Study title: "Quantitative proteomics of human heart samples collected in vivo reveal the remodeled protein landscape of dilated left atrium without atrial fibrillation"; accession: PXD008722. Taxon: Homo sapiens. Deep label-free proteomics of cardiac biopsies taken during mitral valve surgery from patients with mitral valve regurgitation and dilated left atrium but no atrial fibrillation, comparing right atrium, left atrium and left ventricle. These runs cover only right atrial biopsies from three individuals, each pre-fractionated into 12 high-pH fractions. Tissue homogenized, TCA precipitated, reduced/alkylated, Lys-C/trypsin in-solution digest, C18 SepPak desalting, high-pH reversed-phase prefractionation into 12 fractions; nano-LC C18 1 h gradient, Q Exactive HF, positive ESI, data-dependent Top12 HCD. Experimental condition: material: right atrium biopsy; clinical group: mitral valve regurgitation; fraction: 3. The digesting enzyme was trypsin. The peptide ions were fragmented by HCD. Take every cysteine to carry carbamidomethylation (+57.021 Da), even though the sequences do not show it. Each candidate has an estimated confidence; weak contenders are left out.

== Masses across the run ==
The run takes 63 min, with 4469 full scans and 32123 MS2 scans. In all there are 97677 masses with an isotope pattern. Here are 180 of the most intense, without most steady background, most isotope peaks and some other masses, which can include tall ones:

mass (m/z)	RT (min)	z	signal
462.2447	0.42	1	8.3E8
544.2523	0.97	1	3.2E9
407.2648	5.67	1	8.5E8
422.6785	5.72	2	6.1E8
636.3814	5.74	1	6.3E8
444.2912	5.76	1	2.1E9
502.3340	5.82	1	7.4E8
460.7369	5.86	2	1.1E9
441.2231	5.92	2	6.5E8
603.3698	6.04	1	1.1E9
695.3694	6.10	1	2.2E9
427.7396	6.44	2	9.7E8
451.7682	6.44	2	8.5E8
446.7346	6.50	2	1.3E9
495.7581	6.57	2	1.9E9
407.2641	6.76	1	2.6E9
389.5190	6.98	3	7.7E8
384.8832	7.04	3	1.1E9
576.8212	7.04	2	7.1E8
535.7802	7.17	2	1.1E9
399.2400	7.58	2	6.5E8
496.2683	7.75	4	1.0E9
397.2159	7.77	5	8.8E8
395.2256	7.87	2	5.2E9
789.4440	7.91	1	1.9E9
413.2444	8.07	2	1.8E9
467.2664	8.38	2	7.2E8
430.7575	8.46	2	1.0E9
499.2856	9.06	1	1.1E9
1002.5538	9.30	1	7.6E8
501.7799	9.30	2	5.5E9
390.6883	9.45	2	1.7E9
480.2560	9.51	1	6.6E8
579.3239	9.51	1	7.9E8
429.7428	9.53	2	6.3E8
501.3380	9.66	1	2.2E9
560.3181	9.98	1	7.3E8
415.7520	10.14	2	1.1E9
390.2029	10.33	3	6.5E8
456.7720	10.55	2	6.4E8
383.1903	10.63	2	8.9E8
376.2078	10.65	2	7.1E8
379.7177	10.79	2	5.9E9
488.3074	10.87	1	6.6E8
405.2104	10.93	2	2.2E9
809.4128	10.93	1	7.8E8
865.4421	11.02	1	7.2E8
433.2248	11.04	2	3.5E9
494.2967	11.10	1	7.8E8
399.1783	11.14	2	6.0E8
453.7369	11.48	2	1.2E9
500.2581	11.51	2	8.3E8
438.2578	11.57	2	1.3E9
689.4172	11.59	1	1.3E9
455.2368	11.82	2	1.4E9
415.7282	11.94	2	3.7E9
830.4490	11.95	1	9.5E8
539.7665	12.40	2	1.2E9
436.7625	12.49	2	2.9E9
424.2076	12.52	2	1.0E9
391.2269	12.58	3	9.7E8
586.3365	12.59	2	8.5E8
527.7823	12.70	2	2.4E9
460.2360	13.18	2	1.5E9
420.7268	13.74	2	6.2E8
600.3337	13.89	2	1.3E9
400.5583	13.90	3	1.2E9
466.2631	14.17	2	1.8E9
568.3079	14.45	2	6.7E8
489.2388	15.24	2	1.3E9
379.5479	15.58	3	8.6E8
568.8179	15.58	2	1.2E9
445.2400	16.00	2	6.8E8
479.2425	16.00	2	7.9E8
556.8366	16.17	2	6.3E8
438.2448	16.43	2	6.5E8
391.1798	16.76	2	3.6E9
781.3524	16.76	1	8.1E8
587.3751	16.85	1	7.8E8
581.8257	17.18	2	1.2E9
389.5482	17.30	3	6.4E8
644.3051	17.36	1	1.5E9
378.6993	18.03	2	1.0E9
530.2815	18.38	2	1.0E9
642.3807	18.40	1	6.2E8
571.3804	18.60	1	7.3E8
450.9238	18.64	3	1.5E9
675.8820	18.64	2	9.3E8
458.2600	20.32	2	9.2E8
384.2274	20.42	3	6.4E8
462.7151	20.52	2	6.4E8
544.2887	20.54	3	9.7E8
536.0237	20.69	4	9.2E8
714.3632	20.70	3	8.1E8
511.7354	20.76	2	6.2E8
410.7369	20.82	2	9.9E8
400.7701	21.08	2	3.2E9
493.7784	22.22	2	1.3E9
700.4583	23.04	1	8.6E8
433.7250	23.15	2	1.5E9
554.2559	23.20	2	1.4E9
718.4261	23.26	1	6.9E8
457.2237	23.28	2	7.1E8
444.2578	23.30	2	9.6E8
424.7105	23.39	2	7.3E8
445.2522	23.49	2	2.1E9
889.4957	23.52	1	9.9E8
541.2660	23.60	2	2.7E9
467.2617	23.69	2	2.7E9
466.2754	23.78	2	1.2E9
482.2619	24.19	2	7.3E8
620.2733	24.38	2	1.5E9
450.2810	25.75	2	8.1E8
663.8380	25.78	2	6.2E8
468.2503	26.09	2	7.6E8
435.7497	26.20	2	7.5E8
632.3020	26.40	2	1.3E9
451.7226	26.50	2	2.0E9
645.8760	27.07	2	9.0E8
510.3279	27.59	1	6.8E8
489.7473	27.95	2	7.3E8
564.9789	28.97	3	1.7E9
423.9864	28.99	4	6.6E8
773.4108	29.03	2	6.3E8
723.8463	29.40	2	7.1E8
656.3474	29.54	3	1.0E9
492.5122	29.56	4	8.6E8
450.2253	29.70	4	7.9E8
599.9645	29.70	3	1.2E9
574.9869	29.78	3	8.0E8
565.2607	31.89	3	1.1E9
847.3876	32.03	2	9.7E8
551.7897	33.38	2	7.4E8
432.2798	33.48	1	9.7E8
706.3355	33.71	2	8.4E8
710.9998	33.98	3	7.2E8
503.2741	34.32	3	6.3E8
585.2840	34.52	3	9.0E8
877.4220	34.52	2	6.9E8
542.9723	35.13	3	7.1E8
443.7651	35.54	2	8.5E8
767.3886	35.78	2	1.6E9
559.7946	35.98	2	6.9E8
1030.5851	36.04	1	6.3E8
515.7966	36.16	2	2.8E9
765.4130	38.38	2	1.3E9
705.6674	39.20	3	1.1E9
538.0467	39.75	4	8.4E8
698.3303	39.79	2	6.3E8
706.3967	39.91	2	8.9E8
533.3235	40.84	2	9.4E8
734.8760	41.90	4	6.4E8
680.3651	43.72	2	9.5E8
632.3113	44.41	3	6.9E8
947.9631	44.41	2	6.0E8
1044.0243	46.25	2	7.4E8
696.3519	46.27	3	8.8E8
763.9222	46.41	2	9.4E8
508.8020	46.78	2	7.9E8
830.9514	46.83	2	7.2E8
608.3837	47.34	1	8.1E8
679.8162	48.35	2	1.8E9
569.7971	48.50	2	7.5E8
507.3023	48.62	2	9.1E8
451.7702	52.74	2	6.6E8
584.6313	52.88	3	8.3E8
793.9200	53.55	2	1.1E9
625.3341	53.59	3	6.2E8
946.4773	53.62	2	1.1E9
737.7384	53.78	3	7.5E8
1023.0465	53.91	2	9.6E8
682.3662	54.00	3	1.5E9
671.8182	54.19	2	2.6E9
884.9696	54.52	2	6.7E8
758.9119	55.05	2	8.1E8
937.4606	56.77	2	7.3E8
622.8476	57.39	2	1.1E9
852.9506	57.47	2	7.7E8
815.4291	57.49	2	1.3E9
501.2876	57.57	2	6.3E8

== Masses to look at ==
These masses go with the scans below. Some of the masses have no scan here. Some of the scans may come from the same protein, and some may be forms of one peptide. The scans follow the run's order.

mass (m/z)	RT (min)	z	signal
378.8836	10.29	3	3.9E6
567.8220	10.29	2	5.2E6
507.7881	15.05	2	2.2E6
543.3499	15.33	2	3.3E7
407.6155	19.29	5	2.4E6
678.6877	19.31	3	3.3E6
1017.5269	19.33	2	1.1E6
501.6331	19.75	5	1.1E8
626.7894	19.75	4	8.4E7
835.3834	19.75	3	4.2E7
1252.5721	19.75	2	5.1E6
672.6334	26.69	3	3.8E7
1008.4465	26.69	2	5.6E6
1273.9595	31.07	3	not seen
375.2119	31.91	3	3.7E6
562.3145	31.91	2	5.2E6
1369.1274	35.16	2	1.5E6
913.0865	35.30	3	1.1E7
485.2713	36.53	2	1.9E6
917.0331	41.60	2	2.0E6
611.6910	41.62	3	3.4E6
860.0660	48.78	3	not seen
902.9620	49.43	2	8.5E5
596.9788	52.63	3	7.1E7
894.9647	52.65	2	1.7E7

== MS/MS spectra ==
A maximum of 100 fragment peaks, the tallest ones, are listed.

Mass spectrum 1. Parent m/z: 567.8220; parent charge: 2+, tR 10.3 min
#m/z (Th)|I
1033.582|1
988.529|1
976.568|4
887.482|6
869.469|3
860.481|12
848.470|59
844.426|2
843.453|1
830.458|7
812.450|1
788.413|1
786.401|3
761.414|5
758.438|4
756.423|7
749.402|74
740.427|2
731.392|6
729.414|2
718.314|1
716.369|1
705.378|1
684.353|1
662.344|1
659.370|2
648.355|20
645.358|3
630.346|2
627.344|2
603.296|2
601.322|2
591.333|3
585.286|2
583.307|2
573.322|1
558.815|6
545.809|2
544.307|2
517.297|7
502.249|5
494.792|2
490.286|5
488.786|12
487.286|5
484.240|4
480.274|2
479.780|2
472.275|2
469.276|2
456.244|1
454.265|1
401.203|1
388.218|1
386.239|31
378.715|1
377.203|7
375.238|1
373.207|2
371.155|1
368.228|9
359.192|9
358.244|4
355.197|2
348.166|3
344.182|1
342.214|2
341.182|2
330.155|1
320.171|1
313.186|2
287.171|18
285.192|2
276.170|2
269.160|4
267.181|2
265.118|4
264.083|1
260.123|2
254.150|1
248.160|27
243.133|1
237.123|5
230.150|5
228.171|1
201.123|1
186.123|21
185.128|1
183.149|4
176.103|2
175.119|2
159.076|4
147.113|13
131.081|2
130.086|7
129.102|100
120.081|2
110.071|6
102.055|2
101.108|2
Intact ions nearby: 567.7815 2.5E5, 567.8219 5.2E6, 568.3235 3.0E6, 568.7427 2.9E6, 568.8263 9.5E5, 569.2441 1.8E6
Candidates, best first:
1. TGKVTGTLETK, confident, 99%
Source protein: Non-selective voltage-gated ion channel VDAC2 (VDAC2, P45880)
Peak annotations:
y(1): 147.11
y(2): 248.16
y(3): 377.20
y(4): 490.29
y(5): 591.33
y(6): 648.36
y(7): 749.40
y(8): 848.47
y(9): 976.57
y(9)^2: 488.79
y(10): 1033.58
y(10)^2: 517.30
b(2): 159.08
b(3): 287.17
b(4): 386.24
b(5): 487.29
b(6): 544.31
b(7): 645.36
b(8): 758.44
b(9): 887.48
b(10): 988.53
y(1)-18: 129.10
y(1)-17: 130.09
y(2)-18: 230.15
y(3)-18: 359.19
y(4)-18: 472.28
y(5)-18: 573.32
y(6)-18: 630.35
y(7)-18: 731.39
y(8)-18: 830.46
y(9)-18^2: 479.78
y(9)-17^2: 480.27
b(3)-18: 269.16
b(4)-18: 368.23
b(5)-18: 469.28
b(7)-18: 627.34
b(8)-18: 740.43
b(9)-18: 869.47
a(2): 131.08
a(4): 358.24
precursor-18^2: 558.82
internal GK: 186.12
internal VT: 201.12
internal KV: 228.17
internal LE: 243.13
internal TGT: 260.12
internal GKV: 285.19
internal TLE: 344.18
internal TGTL: 373.21
internal GTLE: 401.20
Imm-K: 101.11
Imm-E: 102.06

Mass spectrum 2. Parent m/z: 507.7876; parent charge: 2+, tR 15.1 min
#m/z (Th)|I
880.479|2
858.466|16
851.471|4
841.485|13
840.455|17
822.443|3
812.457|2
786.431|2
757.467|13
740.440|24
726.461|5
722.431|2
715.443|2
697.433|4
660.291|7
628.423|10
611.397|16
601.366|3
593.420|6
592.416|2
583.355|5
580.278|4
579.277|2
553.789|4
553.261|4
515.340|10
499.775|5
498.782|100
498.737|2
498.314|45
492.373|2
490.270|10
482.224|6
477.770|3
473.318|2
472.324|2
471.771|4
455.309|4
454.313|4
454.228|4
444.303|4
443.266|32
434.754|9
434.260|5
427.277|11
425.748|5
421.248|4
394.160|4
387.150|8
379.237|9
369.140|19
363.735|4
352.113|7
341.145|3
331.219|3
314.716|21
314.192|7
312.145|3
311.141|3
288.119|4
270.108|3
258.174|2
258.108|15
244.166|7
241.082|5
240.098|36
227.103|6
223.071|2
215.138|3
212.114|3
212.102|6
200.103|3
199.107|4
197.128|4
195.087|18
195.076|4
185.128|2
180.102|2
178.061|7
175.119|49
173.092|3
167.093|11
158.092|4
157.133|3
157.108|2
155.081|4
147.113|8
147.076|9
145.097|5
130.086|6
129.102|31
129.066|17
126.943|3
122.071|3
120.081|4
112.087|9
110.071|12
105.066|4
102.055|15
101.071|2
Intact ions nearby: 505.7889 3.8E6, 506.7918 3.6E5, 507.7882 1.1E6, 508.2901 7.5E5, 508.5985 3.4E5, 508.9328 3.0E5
Candidates, best first:
1. EQEIALRR, confident, 99%
Source protein: GRB10-interacting GYF protein 2 (GIGYF2, Q6Y7W6)
Peak annotations:
y(1): 175.12
y(2): 331.22
y(3): 444.30
y(4): 515.34
y(4)^2: 258.17
y(5): 628.42
y(5)^2: 314.72
y(6): 757.47
y(6)^2: 379.24
y(7)^2: 443.27
b(2): 258.11
b(3): 387.15
b(7): 840.46
y(1)-18: 157.11
y(1)-17: 158.09
y(2)-17: 314.19
y(3)-17: 427.28
y(4)-17: 498.31
y(5)-17: 611.40
y(6)-17: 740.44
y(7)-18^2: 434.26
y(7)-17^2: 434.75
b(2)-18: 240.10
b(2)-17: 241.08
b(3)-18: 369.14
b(4)-18: 482.22
b(5)-18: 553.26
b(7)-18: 822.44
a(1): 102.06
a(7): 812.46
precursor-18^2: 498.78
internal IA-28: 157.13
internal IA: 185.13
internal IALR: 454.31
Imm-Q: 101.07
Imm-R-17: 112.09

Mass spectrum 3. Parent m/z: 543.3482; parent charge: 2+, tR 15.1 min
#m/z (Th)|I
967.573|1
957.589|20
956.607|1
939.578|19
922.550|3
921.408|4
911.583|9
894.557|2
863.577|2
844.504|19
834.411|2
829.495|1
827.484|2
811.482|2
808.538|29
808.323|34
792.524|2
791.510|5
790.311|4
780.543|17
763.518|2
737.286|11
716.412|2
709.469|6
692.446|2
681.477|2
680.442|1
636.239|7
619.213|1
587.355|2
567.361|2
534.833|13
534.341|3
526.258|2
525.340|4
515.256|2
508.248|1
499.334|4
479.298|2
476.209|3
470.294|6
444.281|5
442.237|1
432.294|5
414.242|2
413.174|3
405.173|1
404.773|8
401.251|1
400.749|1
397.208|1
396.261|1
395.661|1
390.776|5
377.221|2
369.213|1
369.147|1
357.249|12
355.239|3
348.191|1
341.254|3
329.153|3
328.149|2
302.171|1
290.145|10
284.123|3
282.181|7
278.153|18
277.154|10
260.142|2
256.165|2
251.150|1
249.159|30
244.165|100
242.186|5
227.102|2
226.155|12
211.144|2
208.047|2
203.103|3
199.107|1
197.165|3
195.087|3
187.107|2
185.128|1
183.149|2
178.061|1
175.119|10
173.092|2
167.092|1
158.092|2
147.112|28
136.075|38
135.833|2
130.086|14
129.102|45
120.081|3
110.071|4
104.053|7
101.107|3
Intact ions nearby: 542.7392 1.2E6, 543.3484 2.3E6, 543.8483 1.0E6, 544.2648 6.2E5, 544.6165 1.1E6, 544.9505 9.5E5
Candidates, best first:
1. KLTRPLVMK, confident, 99%
Source protein: Copine-3 (CPNE3, O75131)
Peak annotations:
y(1): 147.11
y(2): 278.15
y(3): 377.22
y(5): 587.36
y(7): 844.50
y(8): 957.59
y(8)^2: 479.30
b(2): 242.19
b(4): 499.33
b(6): 709.47
b(6)^2: 355.24
b(7): 808.54
b(7)^2: 404.77
b(8): 939.58
b(8)^2: 470.29
y(1)-18: 129.10
y(1)-17: 130.09
y(2)-18: 260.14
y(7)-17: 827.48
y(7)-17^2: 414.24
b(6)-17: 692.45
b(7)-17: 791.51
b(7)-17^2: 396.26
b(8)-17: 922.55
a(1): 101.11
a(6): 681.48
a(7): 780.54
a(8): 911.58
precursor-18^2: 534.34
precursor-17^2: 534.83
Imm-M: 104.05

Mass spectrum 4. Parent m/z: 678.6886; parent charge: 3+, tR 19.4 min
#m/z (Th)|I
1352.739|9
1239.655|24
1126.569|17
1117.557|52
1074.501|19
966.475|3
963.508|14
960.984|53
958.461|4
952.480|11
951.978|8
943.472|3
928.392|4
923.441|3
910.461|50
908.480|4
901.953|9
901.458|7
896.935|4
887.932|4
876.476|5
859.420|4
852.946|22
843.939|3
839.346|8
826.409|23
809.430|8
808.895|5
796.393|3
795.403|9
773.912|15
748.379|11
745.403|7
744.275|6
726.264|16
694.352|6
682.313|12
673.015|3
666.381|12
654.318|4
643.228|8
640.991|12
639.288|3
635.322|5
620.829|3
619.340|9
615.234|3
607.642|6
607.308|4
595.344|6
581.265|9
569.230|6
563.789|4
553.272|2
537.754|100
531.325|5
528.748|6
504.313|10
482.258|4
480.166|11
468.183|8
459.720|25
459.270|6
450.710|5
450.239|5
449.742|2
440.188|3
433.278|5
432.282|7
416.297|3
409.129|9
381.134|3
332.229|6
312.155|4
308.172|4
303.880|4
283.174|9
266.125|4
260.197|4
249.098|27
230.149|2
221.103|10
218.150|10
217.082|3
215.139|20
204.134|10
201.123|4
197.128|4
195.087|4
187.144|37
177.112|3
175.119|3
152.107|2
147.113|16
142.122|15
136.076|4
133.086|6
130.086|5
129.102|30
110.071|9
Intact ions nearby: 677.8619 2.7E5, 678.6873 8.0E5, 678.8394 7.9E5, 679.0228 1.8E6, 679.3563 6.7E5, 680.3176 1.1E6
Candidates, best first:
1. ITDSAGHILYSKEDATKGK, confident, 99%
Source protein: Transmembrane emp24 domain-containing protein 10 (TMED10, P49755)
Peak annotations:
y(1): 147.11
y(2): 204.13
y(3): 332.23
y(4): 433.28
y(5): 504.31
y(6): 619.34
y(7): 748.38
y(8): 876.48
y(9): 963.51
y(9)^2: 482.26
y(10): 1126.57
y(10)^2: 563.79
y(11): 1239.66
y(12): 1352.74
y(13)^2: 745.40
y(14)^2: 773.91
y(15)^2: 809.43
y(16)^2: 852.95
y(17)^2: 910.46
y(17)^3: 607.31
y(18)^2: 960.98
y(18)^3: 640.99
b(2): 215.14
b(7): 682.31
b(8): 795.40
b(9): 908.48
y(1)-18: 129.10
y(1)-17: 130.09
y(16)-18^2: 843.94
y(17)-18^2: 901.46
y(17)-17^2: 901.95
y(18)-18^2: 951.98
y(18)-17^2: 952.48
b(2)-18: 197.13
b(3)-18: 312.16
b(12)-17^2: 635.32
a(2): 187.14
a(7): 654.32
precursor-17^3: 673.02
internal GH: 195.09
internal TD: 217.08
internal TK: 230.15
internal AGH: 266.13
internal GHI: 308.17
Imm-H: 110.07
Imm-Y: 136.08
y(17)^3 13C: 607.64

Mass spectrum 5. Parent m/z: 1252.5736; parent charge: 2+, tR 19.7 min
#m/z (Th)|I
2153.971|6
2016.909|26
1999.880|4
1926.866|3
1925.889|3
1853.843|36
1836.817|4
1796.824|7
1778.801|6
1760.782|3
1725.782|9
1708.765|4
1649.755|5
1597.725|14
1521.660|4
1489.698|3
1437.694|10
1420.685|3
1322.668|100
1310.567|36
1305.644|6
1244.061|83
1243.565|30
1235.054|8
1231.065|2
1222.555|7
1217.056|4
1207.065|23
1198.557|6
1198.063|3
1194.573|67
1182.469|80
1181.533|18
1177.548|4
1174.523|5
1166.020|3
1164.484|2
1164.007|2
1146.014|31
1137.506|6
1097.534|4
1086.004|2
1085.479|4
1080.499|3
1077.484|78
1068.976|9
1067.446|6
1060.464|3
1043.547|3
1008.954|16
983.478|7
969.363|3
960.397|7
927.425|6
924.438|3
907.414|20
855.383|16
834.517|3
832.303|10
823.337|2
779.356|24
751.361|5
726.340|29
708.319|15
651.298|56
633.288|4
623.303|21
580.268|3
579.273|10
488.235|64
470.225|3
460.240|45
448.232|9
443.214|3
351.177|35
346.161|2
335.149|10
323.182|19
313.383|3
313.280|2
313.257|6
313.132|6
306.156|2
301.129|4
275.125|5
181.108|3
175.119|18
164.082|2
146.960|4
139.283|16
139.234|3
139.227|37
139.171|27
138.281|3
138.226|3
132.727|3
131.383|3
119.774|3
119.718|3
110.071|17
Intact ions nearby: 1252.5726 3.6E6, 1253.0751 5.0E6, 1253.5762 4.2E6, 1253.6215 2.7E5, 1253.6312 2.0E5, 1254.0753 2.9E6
Candidates, best first:
1. AAAHHYGAQCDKPNKEFMLCR, confident, 99%
Source protein: NADH dehydrogenase [ubiquinone] 1 alpha subcomplex subunit 8 (NDUFA8, P51970)
Peak annotations:
y(1): 175.12
y(2): 335.15
y(3): 448.23
y(4): 579.27
y(5): 726.34
y(6): 855.38
y(7): 983.48
y(9): 1194.57
y(10): 1322.67
y(11): 1437.69
y(12): 1597.73
y(13): 1725.78
y(14): 1796.82
y(15): 1853.84
y(15)^2: 927.43
y(16): 2016.91
y(16)^2: 1008.95
y(17): 2153.97
y(17)^2: 1077.48
y(18)^2: 1146.01
y(19)^2: 1181.53
y(20)^2: 1217.06
b(4): 351.18
b(5): 488.24
b(6): 651.30
b(7): 708.32
b(8): 779.36
b(9): 907.41
b(10): 1067.45
b(11): 1182.47
b(12): 1310.57
b(14): 1521.66
b(15): 1649.76
b(16): 1778.80
y(8)-17: 1080.50
y(9)-17: 1177.55
y(10)-17: 1305.64
y(13)-17: 1708.77
y(15)-17: 1836.82
y(16)-17: 1999.88
y(17)-17^2: 1068.98
y(18)-17^2: 1137.51
b(5)-18: 470.23
b(6)-18: 633.29
b(16)-18: 1760.78
a(4): 323.18
a(5): 460.24
a(6): 623.30
a(8): 751.36
precursor-18^2: 1243.57
precursor-17^2: 1244.06
internal HH: 275.13
internal HY: 301.13
internal AHH: 346.16
Imm-H: 110.07

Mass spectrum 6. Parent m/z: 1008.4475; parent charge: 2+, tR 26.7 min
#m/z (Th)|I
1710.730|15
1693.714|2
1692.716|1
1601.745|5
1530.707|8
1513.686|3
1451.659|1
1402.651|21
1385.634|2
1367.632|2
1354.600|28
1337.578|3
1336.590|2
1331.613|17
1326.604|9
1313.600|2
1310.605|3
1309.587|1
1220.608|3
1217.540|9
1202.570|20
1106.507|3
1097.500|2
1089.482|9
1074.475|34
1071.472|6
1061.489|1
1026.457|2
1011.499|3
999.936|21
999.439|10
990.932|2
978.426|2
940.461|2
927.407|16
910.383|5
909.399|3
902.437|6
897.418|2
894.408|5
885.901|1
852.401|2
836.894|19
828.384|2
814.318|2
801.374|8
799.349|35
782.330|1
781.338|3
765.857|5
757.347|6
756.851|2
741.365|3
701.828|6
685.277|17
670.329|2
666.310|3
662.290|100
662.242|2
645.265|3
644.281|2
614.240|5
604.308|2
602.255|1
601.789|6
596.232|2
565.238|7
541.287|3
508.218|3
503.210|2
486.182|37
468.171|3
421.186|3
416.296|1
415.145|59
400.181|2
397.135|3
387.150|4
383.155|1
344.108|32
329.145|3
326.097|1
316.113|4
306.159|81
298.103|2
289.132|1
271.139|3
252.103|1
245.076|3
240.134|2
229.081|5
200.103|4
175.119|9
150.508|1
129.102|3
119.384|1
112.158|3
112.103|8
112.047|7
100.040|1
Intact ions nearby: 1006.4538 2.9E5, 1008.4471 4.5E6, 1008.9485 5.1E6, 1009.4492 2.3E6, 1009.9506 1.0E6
Candidates, best first:
1. (+42.01)-GEDAAQAEKFQHPGSDMR, confident, 99%
Source protein: Caveolae-associated protein 2 (CAVIN2, O95810)
Peak annotations:
y(1): 175.12
y(2): 306.16
y(3): 421.19
y(4): 508.22
y(5): 565.24
y(6): 662.29
y(7): 799.35
y(8): 927.41
y(9): 1074.48
y(10): 1202.57
y(10)^2: 601.79
y(11): 1331.61
y(11)^2: 666.31
y(12): 1402.65
y(12)^2: 701.83
y(13): 1530.71
y(13)^2: 765.86
y(14): 1601.75
y(14)^2: 801.37
y(15)^2: 836.89
y(16)^2: 894.41
b(1): 100.04
b(2): 229.08
b(3): 344.11
b(4): 415.15
b(5): 486.18
b(6): 614.24
b(7): 685.28
b(8): 814.32
b(10): 1089.48
b(11): 1217.54
b(12): 1354.60
b(13): 1451.66
b(16): 1710.73
y(2)-17: 289.13
y(6)-18: 644.28
y(6)-17: 645.27
y(7)-18: 781.34
y(7)-17: 782.33
y(8)-18: 909.40
y(8)-17: 910.38
y(11)-18: 1313.60
y(12)-17: 1385.63
y(13)-17: 1513.69
y(13)-18^2: 756.85
y(13)-17^2: 757.35
y(15)-17^2: 828.38
y(16)-17^2: 885.90
b(3)-18: 326.10
b(4)-18: 397.14
b(5)-18: 468.17
b(6)-18: 596.23
b(10)-18: 1071.47
b(12)-18: 1336.59
b(12)-17: 1337.58
b(16)-18: 1692.72
b(16)-17: 1693.71
a(3): 316.11
a(4): 387.15
a(10): 1061.49
a(12): 1326.60
precursor-18^2: 999.44
precursor-17^2: 999.94
internal AQ: 200.10
internal ED: 245.08
internal AAQ: 271.14
internal QAE: 329.15
internal AQAE: 400.18
internal KFQH: 541.29

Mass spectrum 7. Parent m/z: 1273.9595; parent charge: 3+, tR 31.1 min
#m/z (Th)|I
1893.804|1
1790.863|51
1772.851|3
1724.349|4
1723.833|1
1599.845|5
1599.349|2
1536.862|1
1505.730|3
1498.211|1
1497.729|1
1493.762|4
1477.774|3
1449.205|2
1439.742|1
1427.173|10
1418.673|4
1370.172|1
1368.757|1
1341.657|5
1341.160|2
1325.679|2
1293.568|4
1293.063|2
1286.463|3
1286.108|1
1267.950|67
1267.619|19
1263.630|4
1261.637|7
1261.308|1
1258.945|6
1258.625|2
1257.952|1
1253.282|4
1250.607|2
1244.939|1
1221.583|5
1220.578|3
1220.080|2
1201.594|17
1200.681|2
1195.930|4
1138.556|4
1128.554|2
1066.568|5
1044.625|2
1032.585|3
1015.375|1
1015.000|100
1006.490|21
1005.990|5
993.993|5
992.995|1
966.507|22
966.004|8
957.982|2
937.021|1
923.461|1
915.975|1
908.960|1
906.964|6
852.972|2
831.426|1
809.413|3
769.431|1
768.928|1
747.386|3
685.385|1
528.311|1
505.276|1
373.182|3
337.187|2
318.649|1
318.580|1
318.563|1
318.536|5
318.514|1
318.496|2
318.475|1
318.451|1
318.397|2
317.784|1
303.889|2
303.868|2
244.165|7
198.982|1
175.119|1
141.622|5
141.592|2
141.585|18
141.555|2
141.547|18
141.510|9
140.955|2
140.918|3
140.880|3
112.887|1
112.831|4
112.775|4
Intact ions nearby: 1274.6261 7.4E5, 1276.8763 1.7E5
Candidates, best first:
1. TDRPLPENPYHSRPRPDPSPEIEGDLQPATHGSR isolated at M+1, probable, 90%
Source protein: NADH dehydrogenase [ubiquinone] 1 alpha subcomplex subunit 8 (NDUFA8, P51970)
Peak annotations:
y(1): 175.12
y(9): 966.51
y(11): 1138.56
y(12): 1267.62
y(17): 1790.86
y(21)^2: 1128.55
y(27)^2: 1505.73
y(31)^2: 1723.83
y(32)^3: 1201.59
b(3): 373.18
b(7): 809.41
b(8): 923.46
b(15)^2: 908.96
b(17)^2: 1015.00
b(21)^2: 1220.08
b(23)^2: 1341.16
b(25)^2: 1427.17
y(17)-18: 1772.85
b(17)-18^2: 1005.99
b(17)-17^2: 1006.49
b(25)-17^2: 1418.67
precursor-17^3: 1267.95
b(21)^2 13C: 1220.58
b(23)^2 13C: 1341.66
y(31)^2 13C: 1724.35

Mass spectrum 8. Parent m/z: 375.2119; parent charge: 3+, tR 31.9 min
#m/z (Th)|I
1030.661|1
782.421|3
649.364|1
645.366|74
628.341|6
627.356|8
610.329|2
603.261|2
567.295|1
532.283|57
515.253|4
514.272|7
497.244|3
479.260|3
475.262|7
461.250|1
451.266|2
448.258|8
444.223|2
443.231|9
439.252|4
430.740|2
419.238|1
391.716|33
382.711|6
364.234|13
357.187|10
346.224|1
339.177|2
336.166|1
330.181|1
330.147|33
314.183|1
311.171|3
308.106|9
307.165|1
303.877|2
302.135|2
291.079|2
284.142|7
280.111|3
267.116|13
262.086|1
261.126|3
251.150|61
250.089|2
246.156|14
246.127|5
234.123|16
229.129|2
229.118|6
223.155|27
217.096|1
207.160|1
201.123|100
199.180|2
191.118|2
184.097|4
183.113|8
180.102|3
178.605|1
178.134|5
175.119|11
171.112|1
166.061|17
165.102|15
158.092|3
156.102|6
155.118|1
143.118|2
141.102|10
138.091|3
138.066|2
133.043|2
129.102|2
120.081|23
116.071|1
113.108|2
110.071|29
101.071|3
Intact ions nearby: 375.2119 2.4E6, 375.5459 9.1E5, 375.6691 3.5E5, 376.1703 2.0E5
Candidates, best first:
1. DLLHIGTQAR, confident, 99%
Source protein: 5-oxoprolinase (OPLAH, O14841)
Peak annotations:
y(1): 175.12
y(2): 246.16
y(4): 475.26
y(5): 532.28
y(6): 645.37
y(7): 782.42
y(7)^2: 391.72
y(8)^2: 448.26
b(2): 229.12
b(4): 479.26
b(6): 649.36
y(1)-17: 158.09
y(2)-17: 229.13
y(3)-17: 357.19
y(5)-18: 514.27
y(5)-17: 515.25
y(6)-18: 627.36
y(6)-17: 628.34
y(6)-18^2: 314.18
y(7)-18^2: 382.71
y(8)-18^2: 439.25
b(4)-18: 461.25
a(2): 201.12
a(4): 451.27
internal IG-28: 143.12
internal IG: 171.11
internal LH-28: 223.16
internal LH: 251.15
internal LLH: 364.23
Imm-Q: 101.07
Imm-H: 110.07

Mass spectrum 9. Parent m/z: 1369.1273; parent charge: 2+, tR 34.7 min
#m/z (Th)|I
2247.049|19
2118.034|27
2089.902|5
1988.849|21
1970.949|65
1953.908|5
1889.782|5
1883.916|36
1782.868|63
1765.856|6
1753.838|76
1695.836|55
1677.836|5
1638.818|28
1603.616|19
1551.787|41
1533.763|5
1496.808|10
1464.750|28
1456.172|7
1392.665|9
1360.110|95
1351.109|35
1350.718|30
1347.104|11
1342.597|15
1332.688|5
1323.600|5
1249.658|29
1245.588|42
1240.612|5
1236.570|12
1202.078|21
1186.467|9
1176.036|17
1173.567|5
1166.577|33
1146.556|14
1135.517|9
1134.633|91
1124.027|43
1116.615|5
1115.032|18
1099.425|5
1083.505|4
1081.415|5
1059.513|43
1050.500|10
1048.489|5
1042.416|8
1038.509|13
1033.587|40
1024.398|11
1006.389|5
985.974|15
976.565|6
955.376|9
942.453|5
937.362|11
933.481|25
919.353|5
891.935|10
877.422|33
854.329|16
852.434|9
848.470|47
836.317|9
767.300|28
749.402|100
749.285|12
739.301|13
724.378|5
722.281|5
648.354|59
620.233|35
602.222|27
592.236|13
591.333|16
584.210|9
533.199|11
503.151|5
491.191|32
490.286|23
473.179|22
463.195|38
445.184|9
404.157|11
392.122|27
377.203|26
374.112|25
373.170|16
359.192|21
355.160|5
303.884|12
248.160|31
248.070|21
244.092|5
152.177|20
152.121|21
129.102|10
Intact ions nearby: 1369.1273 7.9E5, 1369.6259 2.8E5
Relative to scan 1, the neutral mass is about 1602.61 Da heavier. Shared peaks include that scan's y(3), y(4), y(5), y(6), y(7), y(8), y(9) and y(10). Moved by the same mass: scan 1's b(3) to 1889.78 (b(19) here), b(4) to 1988.85 (b(20) here), b(5) to 2089.90 (b(21) here).
Candidates, best first:
1. SCSGVEFSTSGSSNTDTGKVTGTLETK, confident, 99%
Source protein: Non-selective voltage-gated ion channel VDAC2 (VDAC2, P45880)
Peak annotations:
y(2): 248.16
y(3): 377.20
y(4): 490.29
y(5): 591.33
y(6): 648.35
y(7): 749.40
y(8): 848.47
y(9): 976.57
y(10): 1033.59
y(11): 1134.63
y(12): 1249.66
y(13): 1350.72
y(14): 1464.75
y(15): 1551.79
y(16): 1638.82
y(17): 1695.84
y(18): 1782.87
y(18)^2: 891.94
y(19): 1883.92
y(19)^2: 942.45
y(20): 1970.95
y(20)^2: 985.97
y(21)^2: 1059.51
y(22): 2247.05
y(22)^2: 1124.03
y(23)^2: 1173.57
y(24)^2: 1202.08
y(25)^2: 1245.59
b(2): 248.07
b(4): 392.12
b(5): 491.19
b(6): 620.23
b(7): 767.30
b(8): 854.33
b(9): 955.38
b(10): 1042.42
b(11): 1099.43
b(12): 1186.47
b(16): 1603.62
b(19): 1889.78
b(20): 1988.85
b(21): 2089.90
y(1)-18: 129.10
y(3)-18: 359.19
y(11)-18: 1116.62
y(13)-18: 1332.69
y(15)-18: 1533.76
y(17)-18: 1677.84
y(18)-17: 1765.86
y(20)-17: 1953.91
y(21)-18^2: 1050.50
y(22)-18^2: 1115.03
b(4)-18: 374.11
b(5)-18: 473.18
b(6)-18: 602.22
b(7)-18: 749.29
b(8)-18: 836.32
b(9)-18: 937.36
b(10)-18: 1024.40
b(11)-18: 1081.42
a(5): 463.20
a(6): 592.24
a(7): 739.30
precursor-18^2: 1360.11
internal SGVE: 373.17
internal CSGV: 404.16

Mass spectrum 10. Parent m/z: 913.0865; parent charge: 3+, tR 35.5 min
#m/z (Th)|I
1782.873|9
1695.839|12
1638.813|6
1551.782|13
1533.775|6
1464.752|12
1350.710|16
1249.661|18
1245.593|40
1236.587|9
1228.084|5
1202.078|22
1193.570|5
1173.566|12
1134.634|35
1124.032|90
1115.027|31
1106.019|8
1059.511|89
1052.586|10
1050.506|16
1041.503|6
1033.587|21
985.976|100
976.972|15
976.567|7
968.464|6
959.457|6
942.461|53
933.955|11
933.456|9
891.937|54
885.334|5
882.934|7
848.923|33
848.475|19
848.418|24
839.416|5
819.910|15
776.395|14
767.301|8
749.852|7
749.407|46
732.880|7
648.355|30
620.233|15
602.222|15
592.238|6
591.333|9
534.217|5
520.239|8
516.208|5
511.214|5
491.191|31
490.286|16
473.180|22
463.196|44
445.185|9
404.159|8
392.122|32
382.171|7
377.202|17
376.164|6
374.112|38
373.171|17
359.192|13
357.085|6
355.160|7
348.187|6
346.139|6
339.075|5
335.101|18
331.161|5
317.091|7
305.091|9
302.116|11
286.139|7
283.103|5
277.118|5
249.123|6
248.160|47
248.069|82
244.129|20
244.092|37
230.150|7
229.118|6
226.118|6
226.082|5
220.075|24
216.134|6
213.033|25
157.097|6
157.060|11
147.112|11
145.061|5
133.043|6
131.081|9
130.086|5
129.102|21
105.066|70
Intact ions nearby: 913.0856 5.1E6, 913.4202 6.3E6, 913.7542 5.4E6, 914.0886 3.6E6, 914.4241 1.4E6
The same neutral mass as scan 9, in a different charge state. The peaks in common include that scan's y(18)^2, y(19)^2, y(20)^2, y(21)^2, y(22)^2, y(23)^2, y(24)^2 and y(25)^2.
Candidates, best first:
1. SCSGVEFSTSGSSNTDTGKVTGTLETK, confident, 99%
Source protein: Non-selective voltage-gated ion channel VDAC2 (VDAC2, P45880)
Peak annotations:
y(1): 147.11
y(2): 248.16
y(3): 377.20
y(4): 490.29
y(5): 591.33
y(6): 648.36
y(7): 749.41
y(8): 848.48
y(9): 976.57
y(10): 1033.59
y(11): 1134.63
y(12): 1249.66
y(13): 1350.71
y(14): 1464.75
y(14)^2: 732.88
y(15): 1551.78
y(15)^2: 776.40
y(16): 1638.81
y(16)^2: 819.91
y(17): 1695.84
y(17)^2: 848.42
y(18): 1782.87
y(18)^2: 891.94
y(19)^2: 942.46
y(20)^2: 985.98
y(21)^2: 1059.51
y(22)^2: 1124.03
y(23)^2: 1173.57
y(24)^2: 1202.08
y(25)^2: 1245.59
b(2): 248.07
b(3): 335.10
b(4): 392.12
b(5): 491.19
b(6): 620.23
b(7): 767.30
y(1)-18: 129.10
y(1)-17: 130.09
y(2)-18: 230.15
y(3)-18: 359.19
y(15)-18: 1533.78
y(17)-18^2: 839.42
y(18)-18^2: 882.93
y(19)-18^2: 933.46
y(19)-17^2: 933.96
y(20)-18^2: 976.97
y(21)-18^2: 1050.51
y(22)-18^2: 1115.03
y(24)-17^2: 1193.57
y(25)-18^2: 1236.59
b(3)-18: 317.09
b(4)-18: 374.11
b(5)-18: 473.18
b(6)-18: 602.22
a(2): 220.08
a(5): 463.20
a(6): 592.24
internal SG: 145.06
internal GV: 157.10
internal SGV-18: 226.12
internal VE: 229.12
internal SGV: 244.13
internal EF-28: 249.12
internal EF: 277.12
internal GVE: 286.14
internal CSG: 305.09
internal SGVE: 373.17
internal CSGV: 404.16
Imm-C(cam): 133.04
y(17)^2 13C: 848.92

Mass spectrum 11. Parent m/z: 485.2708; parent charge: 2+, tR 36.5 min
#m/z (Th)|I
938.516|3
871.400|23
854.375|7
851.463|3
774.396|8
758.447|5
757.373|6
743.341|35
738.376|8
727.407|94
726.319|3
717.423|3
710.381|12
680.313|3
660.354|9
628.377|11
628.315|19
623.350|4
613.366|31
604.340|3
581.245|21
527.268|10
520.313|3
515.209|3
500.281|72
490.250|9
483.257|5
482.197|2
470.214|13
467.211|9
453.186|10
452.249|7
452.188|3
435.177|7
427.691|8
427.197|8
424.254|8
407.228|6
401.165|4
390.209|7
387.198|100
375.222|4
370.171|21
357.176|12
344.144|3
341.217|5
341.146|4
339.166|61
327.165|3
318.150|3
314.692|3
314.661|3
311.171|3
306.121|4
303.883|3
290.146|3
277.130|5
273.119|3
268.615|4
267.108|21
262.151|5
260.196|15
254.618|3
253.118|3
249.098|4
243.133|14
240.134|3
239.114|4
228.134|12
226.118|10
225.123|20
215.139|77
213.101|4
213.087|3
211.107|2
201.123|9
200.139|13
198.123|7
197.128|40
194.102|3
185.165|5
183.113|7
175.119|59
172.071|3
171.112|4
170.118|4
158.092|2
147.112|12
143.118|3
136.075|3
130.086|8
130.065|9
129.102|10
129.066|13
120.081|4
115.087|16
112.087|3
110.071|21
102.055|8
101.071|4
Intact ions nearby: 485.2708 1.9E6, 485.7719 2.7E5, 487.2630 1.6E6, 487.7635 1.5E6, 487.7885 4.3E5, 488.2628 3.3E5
Candidates, best first:
1. EINLLPDR, confident, 99%
Source protein: [Pyruvate dehydrogenase (acetyl-transferring)] kinase isozyme 2, mitochondrial (PDK2, Q15119)
Peak annotations:
y(1): 175.12
y(2): 290.15
y(3): 387.20
y(4): 500.28
y(5): 613.37
y(6): 727.41
b(2): 243.13
b(3): 357.18
y(1)-17: 158.09
y(2)-17: 273.12
y(3)-17: 370.17
y(4)-17: 483.26
y(6)-17: 710.38
b(2)-18: 225.12
b(3)-18: 339.17
b(4)-18: 452.25
a(1): 102.06
a(2): 215.14
internal IN-28: 200.14
internal PD: 213.09
internal IN: 228.13
internal INL: 341.22
Imm-R-17: 112.09

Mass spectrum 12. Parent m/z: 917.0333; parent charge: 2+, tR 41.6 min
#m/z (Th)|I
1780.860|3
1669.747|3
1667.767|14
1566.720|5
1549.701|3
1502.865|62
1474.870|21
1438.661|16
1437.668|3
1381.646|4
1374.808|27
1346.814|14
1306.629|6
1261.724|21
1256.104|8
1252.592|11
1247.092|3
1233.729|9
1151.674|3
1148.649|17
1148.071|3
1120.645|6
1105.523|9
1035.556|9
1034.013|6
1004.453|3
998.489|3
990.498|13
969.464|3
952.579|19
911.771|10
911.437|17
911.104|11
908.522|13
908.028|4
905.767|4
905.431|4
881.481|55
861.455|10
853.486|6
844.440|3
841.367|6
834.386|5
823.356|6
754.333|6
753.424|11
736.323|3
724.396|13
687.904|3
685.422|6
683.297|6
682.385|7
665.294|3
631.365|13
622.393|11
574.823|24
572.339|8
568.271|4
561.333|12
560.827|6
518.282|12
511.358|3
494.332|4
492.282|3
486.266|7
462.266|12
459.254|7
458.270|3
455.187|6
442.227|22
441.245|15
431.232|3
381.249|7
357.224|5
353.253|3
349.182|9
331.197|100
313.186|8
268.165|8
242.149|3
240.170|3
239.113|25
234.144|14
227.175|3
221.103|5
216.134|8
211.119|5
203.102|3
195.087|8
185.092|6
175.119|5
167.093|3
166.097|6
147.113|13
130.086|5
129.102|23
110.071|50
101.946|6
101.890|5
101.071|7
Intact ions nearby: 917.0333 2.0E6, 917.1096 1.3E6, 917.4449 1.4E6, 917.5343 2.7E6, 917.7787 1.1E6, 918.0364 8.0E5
Candidates, best first:
1. SLREPVAQPGLLLQPSK, confident, 99%
Source protein: Protein TANC1 (TANC1, Q9C0D5)
Peak annotations:
y(1): 147.11
y(2): 234.14
y(3): 331.20
y(4): 459.25
y(5): 572.34
y(6): 685.42
y(9): 952.58
y(11): 1151.67
b(3): 357.22
b(4): 486.27
b(6): 682.39
b(7): 753.42
b(8): 881.48
b(8)^2: 441.25
b(10): 1035.56
b(10)^2: 518.28
b(11): 1148.65
b(11)^2: 574.82
b(12): 1261.72
b(12)^2: 631.37
b(13): 1374.81
b(13)^2: 687.90
b(14): 1502.87
y(1)-18: 129.10
y(1)-17: 130.09
y(2)-18: 216.13
y(3)-18: 313.19
y(4)-17: 442.23
a(4): 458.27
a(8): 853.49
a(11): 1120.65
a(12): 1233.73
a(13): 1346.81
a(14): 1474.87
precursor-18^2: 908.03
precursor-17^2: 908.52
internal PS: 185.09
internal LL: 227.18
internal LQ: 242.15
internal PVA: 268.17
internal PGLL: 381.25
internal PGLLL: 494.33
internal PGLLLQ: 622.39
Imm-Q: 101.07

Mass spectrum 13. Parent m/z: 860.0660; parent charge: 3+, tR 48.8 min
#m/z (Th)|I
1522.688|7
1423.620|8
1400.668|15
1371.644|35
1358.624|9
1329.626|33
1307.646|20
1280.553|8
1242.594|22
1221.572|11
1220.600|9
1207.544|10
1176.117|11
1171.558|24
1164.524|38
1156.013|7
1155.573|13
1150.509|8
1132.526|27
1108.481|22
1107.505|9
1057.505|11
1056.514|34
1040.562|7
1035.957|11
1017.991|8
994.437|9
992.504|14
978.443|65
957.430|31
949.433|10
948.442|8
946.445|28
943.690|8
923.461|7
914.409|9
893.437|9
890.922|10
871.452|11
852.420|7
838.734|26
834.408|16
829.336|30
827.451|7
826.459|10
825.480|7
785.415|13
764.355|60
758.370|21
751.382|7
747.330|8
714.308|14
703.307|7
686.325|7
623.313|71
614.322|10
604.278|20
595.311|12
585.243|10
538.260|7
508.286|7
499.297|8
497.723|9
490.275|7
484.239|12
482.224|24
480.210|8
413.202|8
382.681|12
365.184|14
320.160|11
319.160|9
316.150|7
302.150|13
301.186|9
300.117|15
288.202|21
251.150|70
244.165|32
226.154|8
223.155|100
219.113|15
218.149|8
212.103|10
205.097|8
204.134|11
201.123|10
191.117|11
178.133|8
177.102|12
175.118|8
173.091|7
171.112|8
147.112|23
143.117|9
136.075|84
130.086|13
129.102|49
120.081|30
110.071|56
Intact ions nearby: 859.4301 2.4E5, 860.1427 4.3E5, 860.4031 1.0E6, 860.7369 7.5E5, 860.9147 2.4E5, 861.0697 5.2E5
Candidates, best first:
1. HIGSIDPNCNVSEVVKDAYDM(+15.99)AK, confident, 99%
Source protein: [Pyruvate dehydrogenase (acetyl-transferring)] kinase isozyme 2, mitochondrial (PDK2, Q15119)
Peak annotations:
y(1): 147.11
y(2): 218.15
y(3): 365.18
y(4): 480.21
y(6): 714.31
y(7): 829.34
y(8): 957.43
y(10): 1155.57
y(12): 1371.64
y(12)^2: 686.33
y(17)^2: 978.44
y(18)^2: 1035.96
y(21)^2: 1164.52
b(2): 251.15
b(5): 508.29
b(6): 623.31
b(8): 834.41
b(9): 994.44
b(9)^2: 497.72
b(10): 1108.48
b(11): 1207.54
b(11)^2: 604.28
b(13): 1423.62
b(14): 1522.69
b(20)^2: 1107.51
y(1)-18: 129.10
y(1)-17: 130.09
y(2)-17: 201.12
y(3)-64: 301.19
y(8)-64: 893.44
y(9)-64: 992.50
y(12)-64: 1307.65
y(17)-64^2: 946.45
y(21)-64^2: 1132.53
y(21)-17^2: 1156.01
b(5)-18: 490.28
b(13)-18^2: 703.31
a(2): 223.16
precursor-64^3: 838.73
internal IG-28: 143.12
internal IG: 171.11
internal PN: 212.10
internal SID: 316.15
internal SIDP: 413.20
internal PNCNV: 585.24
Imm-H: 110.07
Imm-Y: 136.08
Likely co-fragmented peptide: FATASADGQIYIYDGK (2+, m/z 860.41): y(2) 204.13, b(2) 219.11, y(3) 319.16, b(3) 320.16, y(4) 482.22, y(6) 758.37, y(7) 871.45, y(10) 1171.56, y(11) 1242.59, y(12) 1329.63, y(13) 1400.67

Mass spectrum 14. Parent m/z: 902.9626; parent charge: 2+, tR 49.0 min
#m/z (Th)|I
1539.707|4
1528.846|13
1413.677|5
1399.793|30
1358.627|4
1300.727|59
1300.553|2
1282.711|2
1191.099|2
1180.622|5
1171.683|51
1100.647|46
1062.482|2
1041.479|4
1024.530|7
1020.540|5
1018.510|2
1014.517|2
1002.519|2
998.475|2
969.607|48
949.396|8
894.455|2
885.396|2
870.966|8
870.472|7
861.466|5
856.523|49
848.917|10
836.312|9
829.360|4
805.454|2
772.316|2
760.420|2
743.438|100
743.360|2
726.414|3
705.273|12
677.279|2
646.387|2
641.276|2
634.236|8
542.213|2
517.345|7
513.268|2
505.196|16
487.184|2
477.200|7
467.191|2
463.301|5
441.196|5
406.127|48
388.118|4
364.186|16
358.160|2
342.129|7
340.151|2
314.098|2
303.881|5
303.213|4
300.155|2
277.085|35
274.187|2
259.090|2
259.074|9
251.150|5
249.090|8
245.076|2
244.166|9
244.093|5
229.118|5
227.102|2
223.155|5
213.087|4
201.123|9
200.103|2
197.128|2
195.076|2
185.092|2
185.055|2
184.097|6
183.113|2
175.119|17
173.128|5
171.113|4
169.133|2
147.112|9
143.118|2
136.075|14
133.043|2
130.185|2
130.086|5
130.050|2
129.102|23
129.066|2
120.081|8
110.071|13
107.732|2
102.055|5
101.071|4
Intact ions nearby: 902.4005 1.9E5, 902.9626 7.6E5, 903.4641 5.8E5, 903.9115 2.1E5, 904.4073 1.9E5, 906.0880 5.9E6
Candidates, best first:
1. M(+15.99)EEVEAMLLPETLKR, confident, 99%
Source protein: Alpha-1-antichymotrypsin (SERPINA3, P01011)
Peak annotations:
y(1): 175.12
y(2): 303.21
y(4): 517.35
y(5): 646.39
y(6): 743.44
y(7): 856.52
y(8): 969.61
y(9): 1100.65
y(10): 1171.68
y(11): 1300.73
y(12): 1399.79
y(13): 1528.85
b(2): 277.09
b(3): 406.13
b(4): 505.20
b(5): 634.24
b(6): 705.27
b(7): 836.31
b(8): 949.40
b(9): 1062.48
y(6)-17: 726.41
y(11)-18: 1282.71
b(2)-64: 213.09
b(2)-18: 259.07
b(3)-64: 342.13
b(3)-18: 388.12
b(4)-64: 441.20
b(4)-18: 487.18
b(6)-64: 641.28
b(7)-64: 772.32
b(8)-64: 885.40
a(2): 249.09
a(4): 477.20
a(6): 677.28
precursor-64^2: 870.97
precursor-17^2: 894.46
internal EV-28: 201.12
internal PE: 227.10
internal EV: 229.12
internal EE: 259.09
internal VEA: 300.16
internal EEV-18: 340.15
internal EEV: 358.16
Imm-E: 102.06

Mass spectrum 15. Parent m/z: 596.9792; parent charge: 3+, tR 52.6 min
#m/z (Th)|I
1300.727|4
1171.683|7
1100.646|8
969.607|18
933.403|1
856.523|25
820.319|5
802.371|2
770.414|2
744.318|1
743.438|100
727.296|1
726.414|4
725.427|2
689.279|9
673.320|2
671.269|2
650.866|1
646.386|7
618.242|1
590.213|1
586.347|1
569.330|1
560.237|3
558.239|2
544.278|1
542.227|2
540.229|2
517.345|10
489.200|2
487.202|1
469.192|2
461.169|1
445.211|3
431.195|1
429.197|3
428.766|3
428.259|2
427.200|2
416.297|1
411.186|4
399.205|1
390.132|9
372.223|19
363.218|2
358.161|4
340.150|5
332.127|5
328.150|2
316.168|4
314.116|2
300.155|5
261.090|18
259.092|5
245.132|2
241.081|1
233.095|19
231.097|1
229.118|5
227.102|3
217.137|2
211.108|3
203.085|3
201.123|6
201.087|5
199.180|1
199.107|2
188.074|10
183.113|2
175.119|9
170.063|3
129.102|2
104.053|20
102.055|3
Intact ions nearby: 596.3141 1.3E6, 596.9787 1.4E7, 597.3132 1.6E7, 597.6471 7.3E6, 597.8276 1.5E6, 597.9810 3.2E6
Against scan 14, this peptide measures about 15.99 Da lighter. Recurring here: that scan's y(4), y(5), y(6), y(7), y(8), y(9), y(10) and y(11). Shifted by that mass: scan 14's b(2) to 261.09, b(3) to 390.13, b(4) to 489.20, b(5) to 618.24, b(6) to 689.28.
Candidates, best first:
1. MEEVEAMLLPETLKR, confident, 99%
Source protein: Alpha-1-antichymotrypsin (SERPINA3, P01011)
Peak annotations:
y(1): 175.12
y(3): 416.30
y(4): 517.35
y(5): 646.39
y(6): 743.44
y(6)^2: 372.22
y(7): 856.52
y(7)^2: 428.77
y(8): 969.61
y(9): 1100.65
y(10): 1171.68
y(10)^2: 586.35
y(11): 1300.73
y(11)^2: 650.87
b(2): 261.09
b(3): 390.13
b(4): 489.20
b(5): 618.24
b(6): 689.28
b(7): 820.32
b(8): 933.40
y(6)-18: 725.43
y(6)-17: 726.41
y(6)-18^2: 363.22
b(6)-18: 671.27
a(2): 233.10
internal PE-28: 199.11
internal EA: 201.09
internal EV-28: 201.12
internal AM: 203.09
internal EV-18: 211.11
internal ML-28: 217.14
internal PE: 227.10
internal EV: 229.12
internal ET: 231.10
internal EE-18: 241.08
internal ML: 245.13
internal EE: 259.09
internal VEA: 300.16
internal EAM-18: 314.12
internal AML: 316.17
internal PET: 328.15
internal EAM: 332.13
internal EEV-18: 340.15
internal EEV: 358.16
internal EVEA: 429.20
internal VEAM: 431.20
internal EAML: 445.21
internal EEVE: 487.20
internal PETLK: 569.33
Imm-E: 102.06
Imm-M: 104.05

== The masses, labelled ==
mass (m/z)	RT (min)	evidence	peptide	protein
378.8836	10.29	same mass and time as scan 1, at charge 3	TGKVTGTLETK	VDAC2
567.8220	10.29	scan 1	TGKVTGTLETK	VDAC2
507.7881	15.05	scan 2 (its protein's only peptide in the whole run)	EQEIALRR	GIGYF2 (rests on one peptide)
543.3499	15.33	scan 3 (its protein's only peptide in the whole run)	KLTRPLVMK	CPNE3 (rests on one peptide)
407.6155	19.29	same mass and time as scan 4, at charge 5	ITDSAGHILYSKEDATKGK	TMED10
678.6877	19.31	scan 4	ITDSAGHILYSKEDATKGK	TMED10
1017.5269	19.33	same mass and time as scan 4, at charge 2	ITDSAGHILYSKEDATKGK	TMED10
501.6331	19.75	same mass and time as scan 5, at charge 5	AAAHHYGAQCDKPNKEFMLCR	NDUFA8
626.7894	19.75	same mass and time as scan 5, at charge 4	AAAHHYGAQCDKPNKEFMLCR	NDUFA8
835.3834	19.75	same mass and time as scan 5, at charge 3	AAAHHYGAQCDKPNKEFMLCR	NDUFA8
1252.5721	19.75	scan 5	AAAHHYGAQCDKPNKEFMLCR	NDUFA8
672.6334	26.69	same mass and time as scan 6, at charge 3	(+42.01)-GEDAAQAEKFQHPGSDMR	CAVIN2
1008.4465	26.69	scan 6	(+42.01)-GEDAAQAEKFQHPGSDMR	CAVIN2
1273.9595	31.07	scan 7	TDRPLPENPYHSRPRPDPSPEIEGDLQPATHGSR isolated at M+1	NDUFA8
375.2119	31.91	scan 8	DLLHIGTQAR	OPLAH
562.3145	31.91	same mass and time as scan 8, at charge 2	DLLHIGTQAR	OPLAH
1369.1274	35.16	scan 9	SCSGVEFSTSGSSNTDTGKVTGTLETK	VDAC2
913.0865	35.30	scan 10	SCSGVEFSTSGSSNTDTGKVTGTLETK	VDAC2
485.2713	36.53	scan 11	EINLLPDR	PDK2
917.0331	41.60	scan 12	SLREPVAQPGLLLQPSK	TANC1
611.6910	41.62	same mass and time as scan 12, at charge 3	SLREPVAQPGLLLQPSK	TANC1
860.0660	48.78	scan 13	HIGSIDPNCNVSEVVKDAYDM(+15.99)AK	PDK2
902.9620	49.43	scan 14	M(+15.99)EEVEAMLLPETLKR	SERPINA3
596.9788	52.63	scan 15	MEEVEAMLLPETLKR	SERPINA3
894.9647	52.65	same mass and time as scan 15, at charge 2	MEEVEAMLLPETLKR	SERPINA3

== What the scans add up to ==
- Scans 1, 9 and 10: 2 peptides of Non-selective voltage-gated ion channel VDAC2 (VDAC2, P45880). These scans cover residues 46-72 of its 294 residues.
- Scans 5 and 7: 2 peptides of NADH dehydrogenase [ubiquinone] 1 alpha subcomplex subunit 8 (NDUFA8, P51970). These scans cover residues 27-47 and 133-166 of its 172 residues.
- Scans 11 and 13: 2 peptides of [Pyruvate dehydrogenase (acetyl-transferring)] kinase isozyme 2, mitochondrial (PDK2, Q15119). These scans cover residues 67-74 and 187-209 of its 407 residues.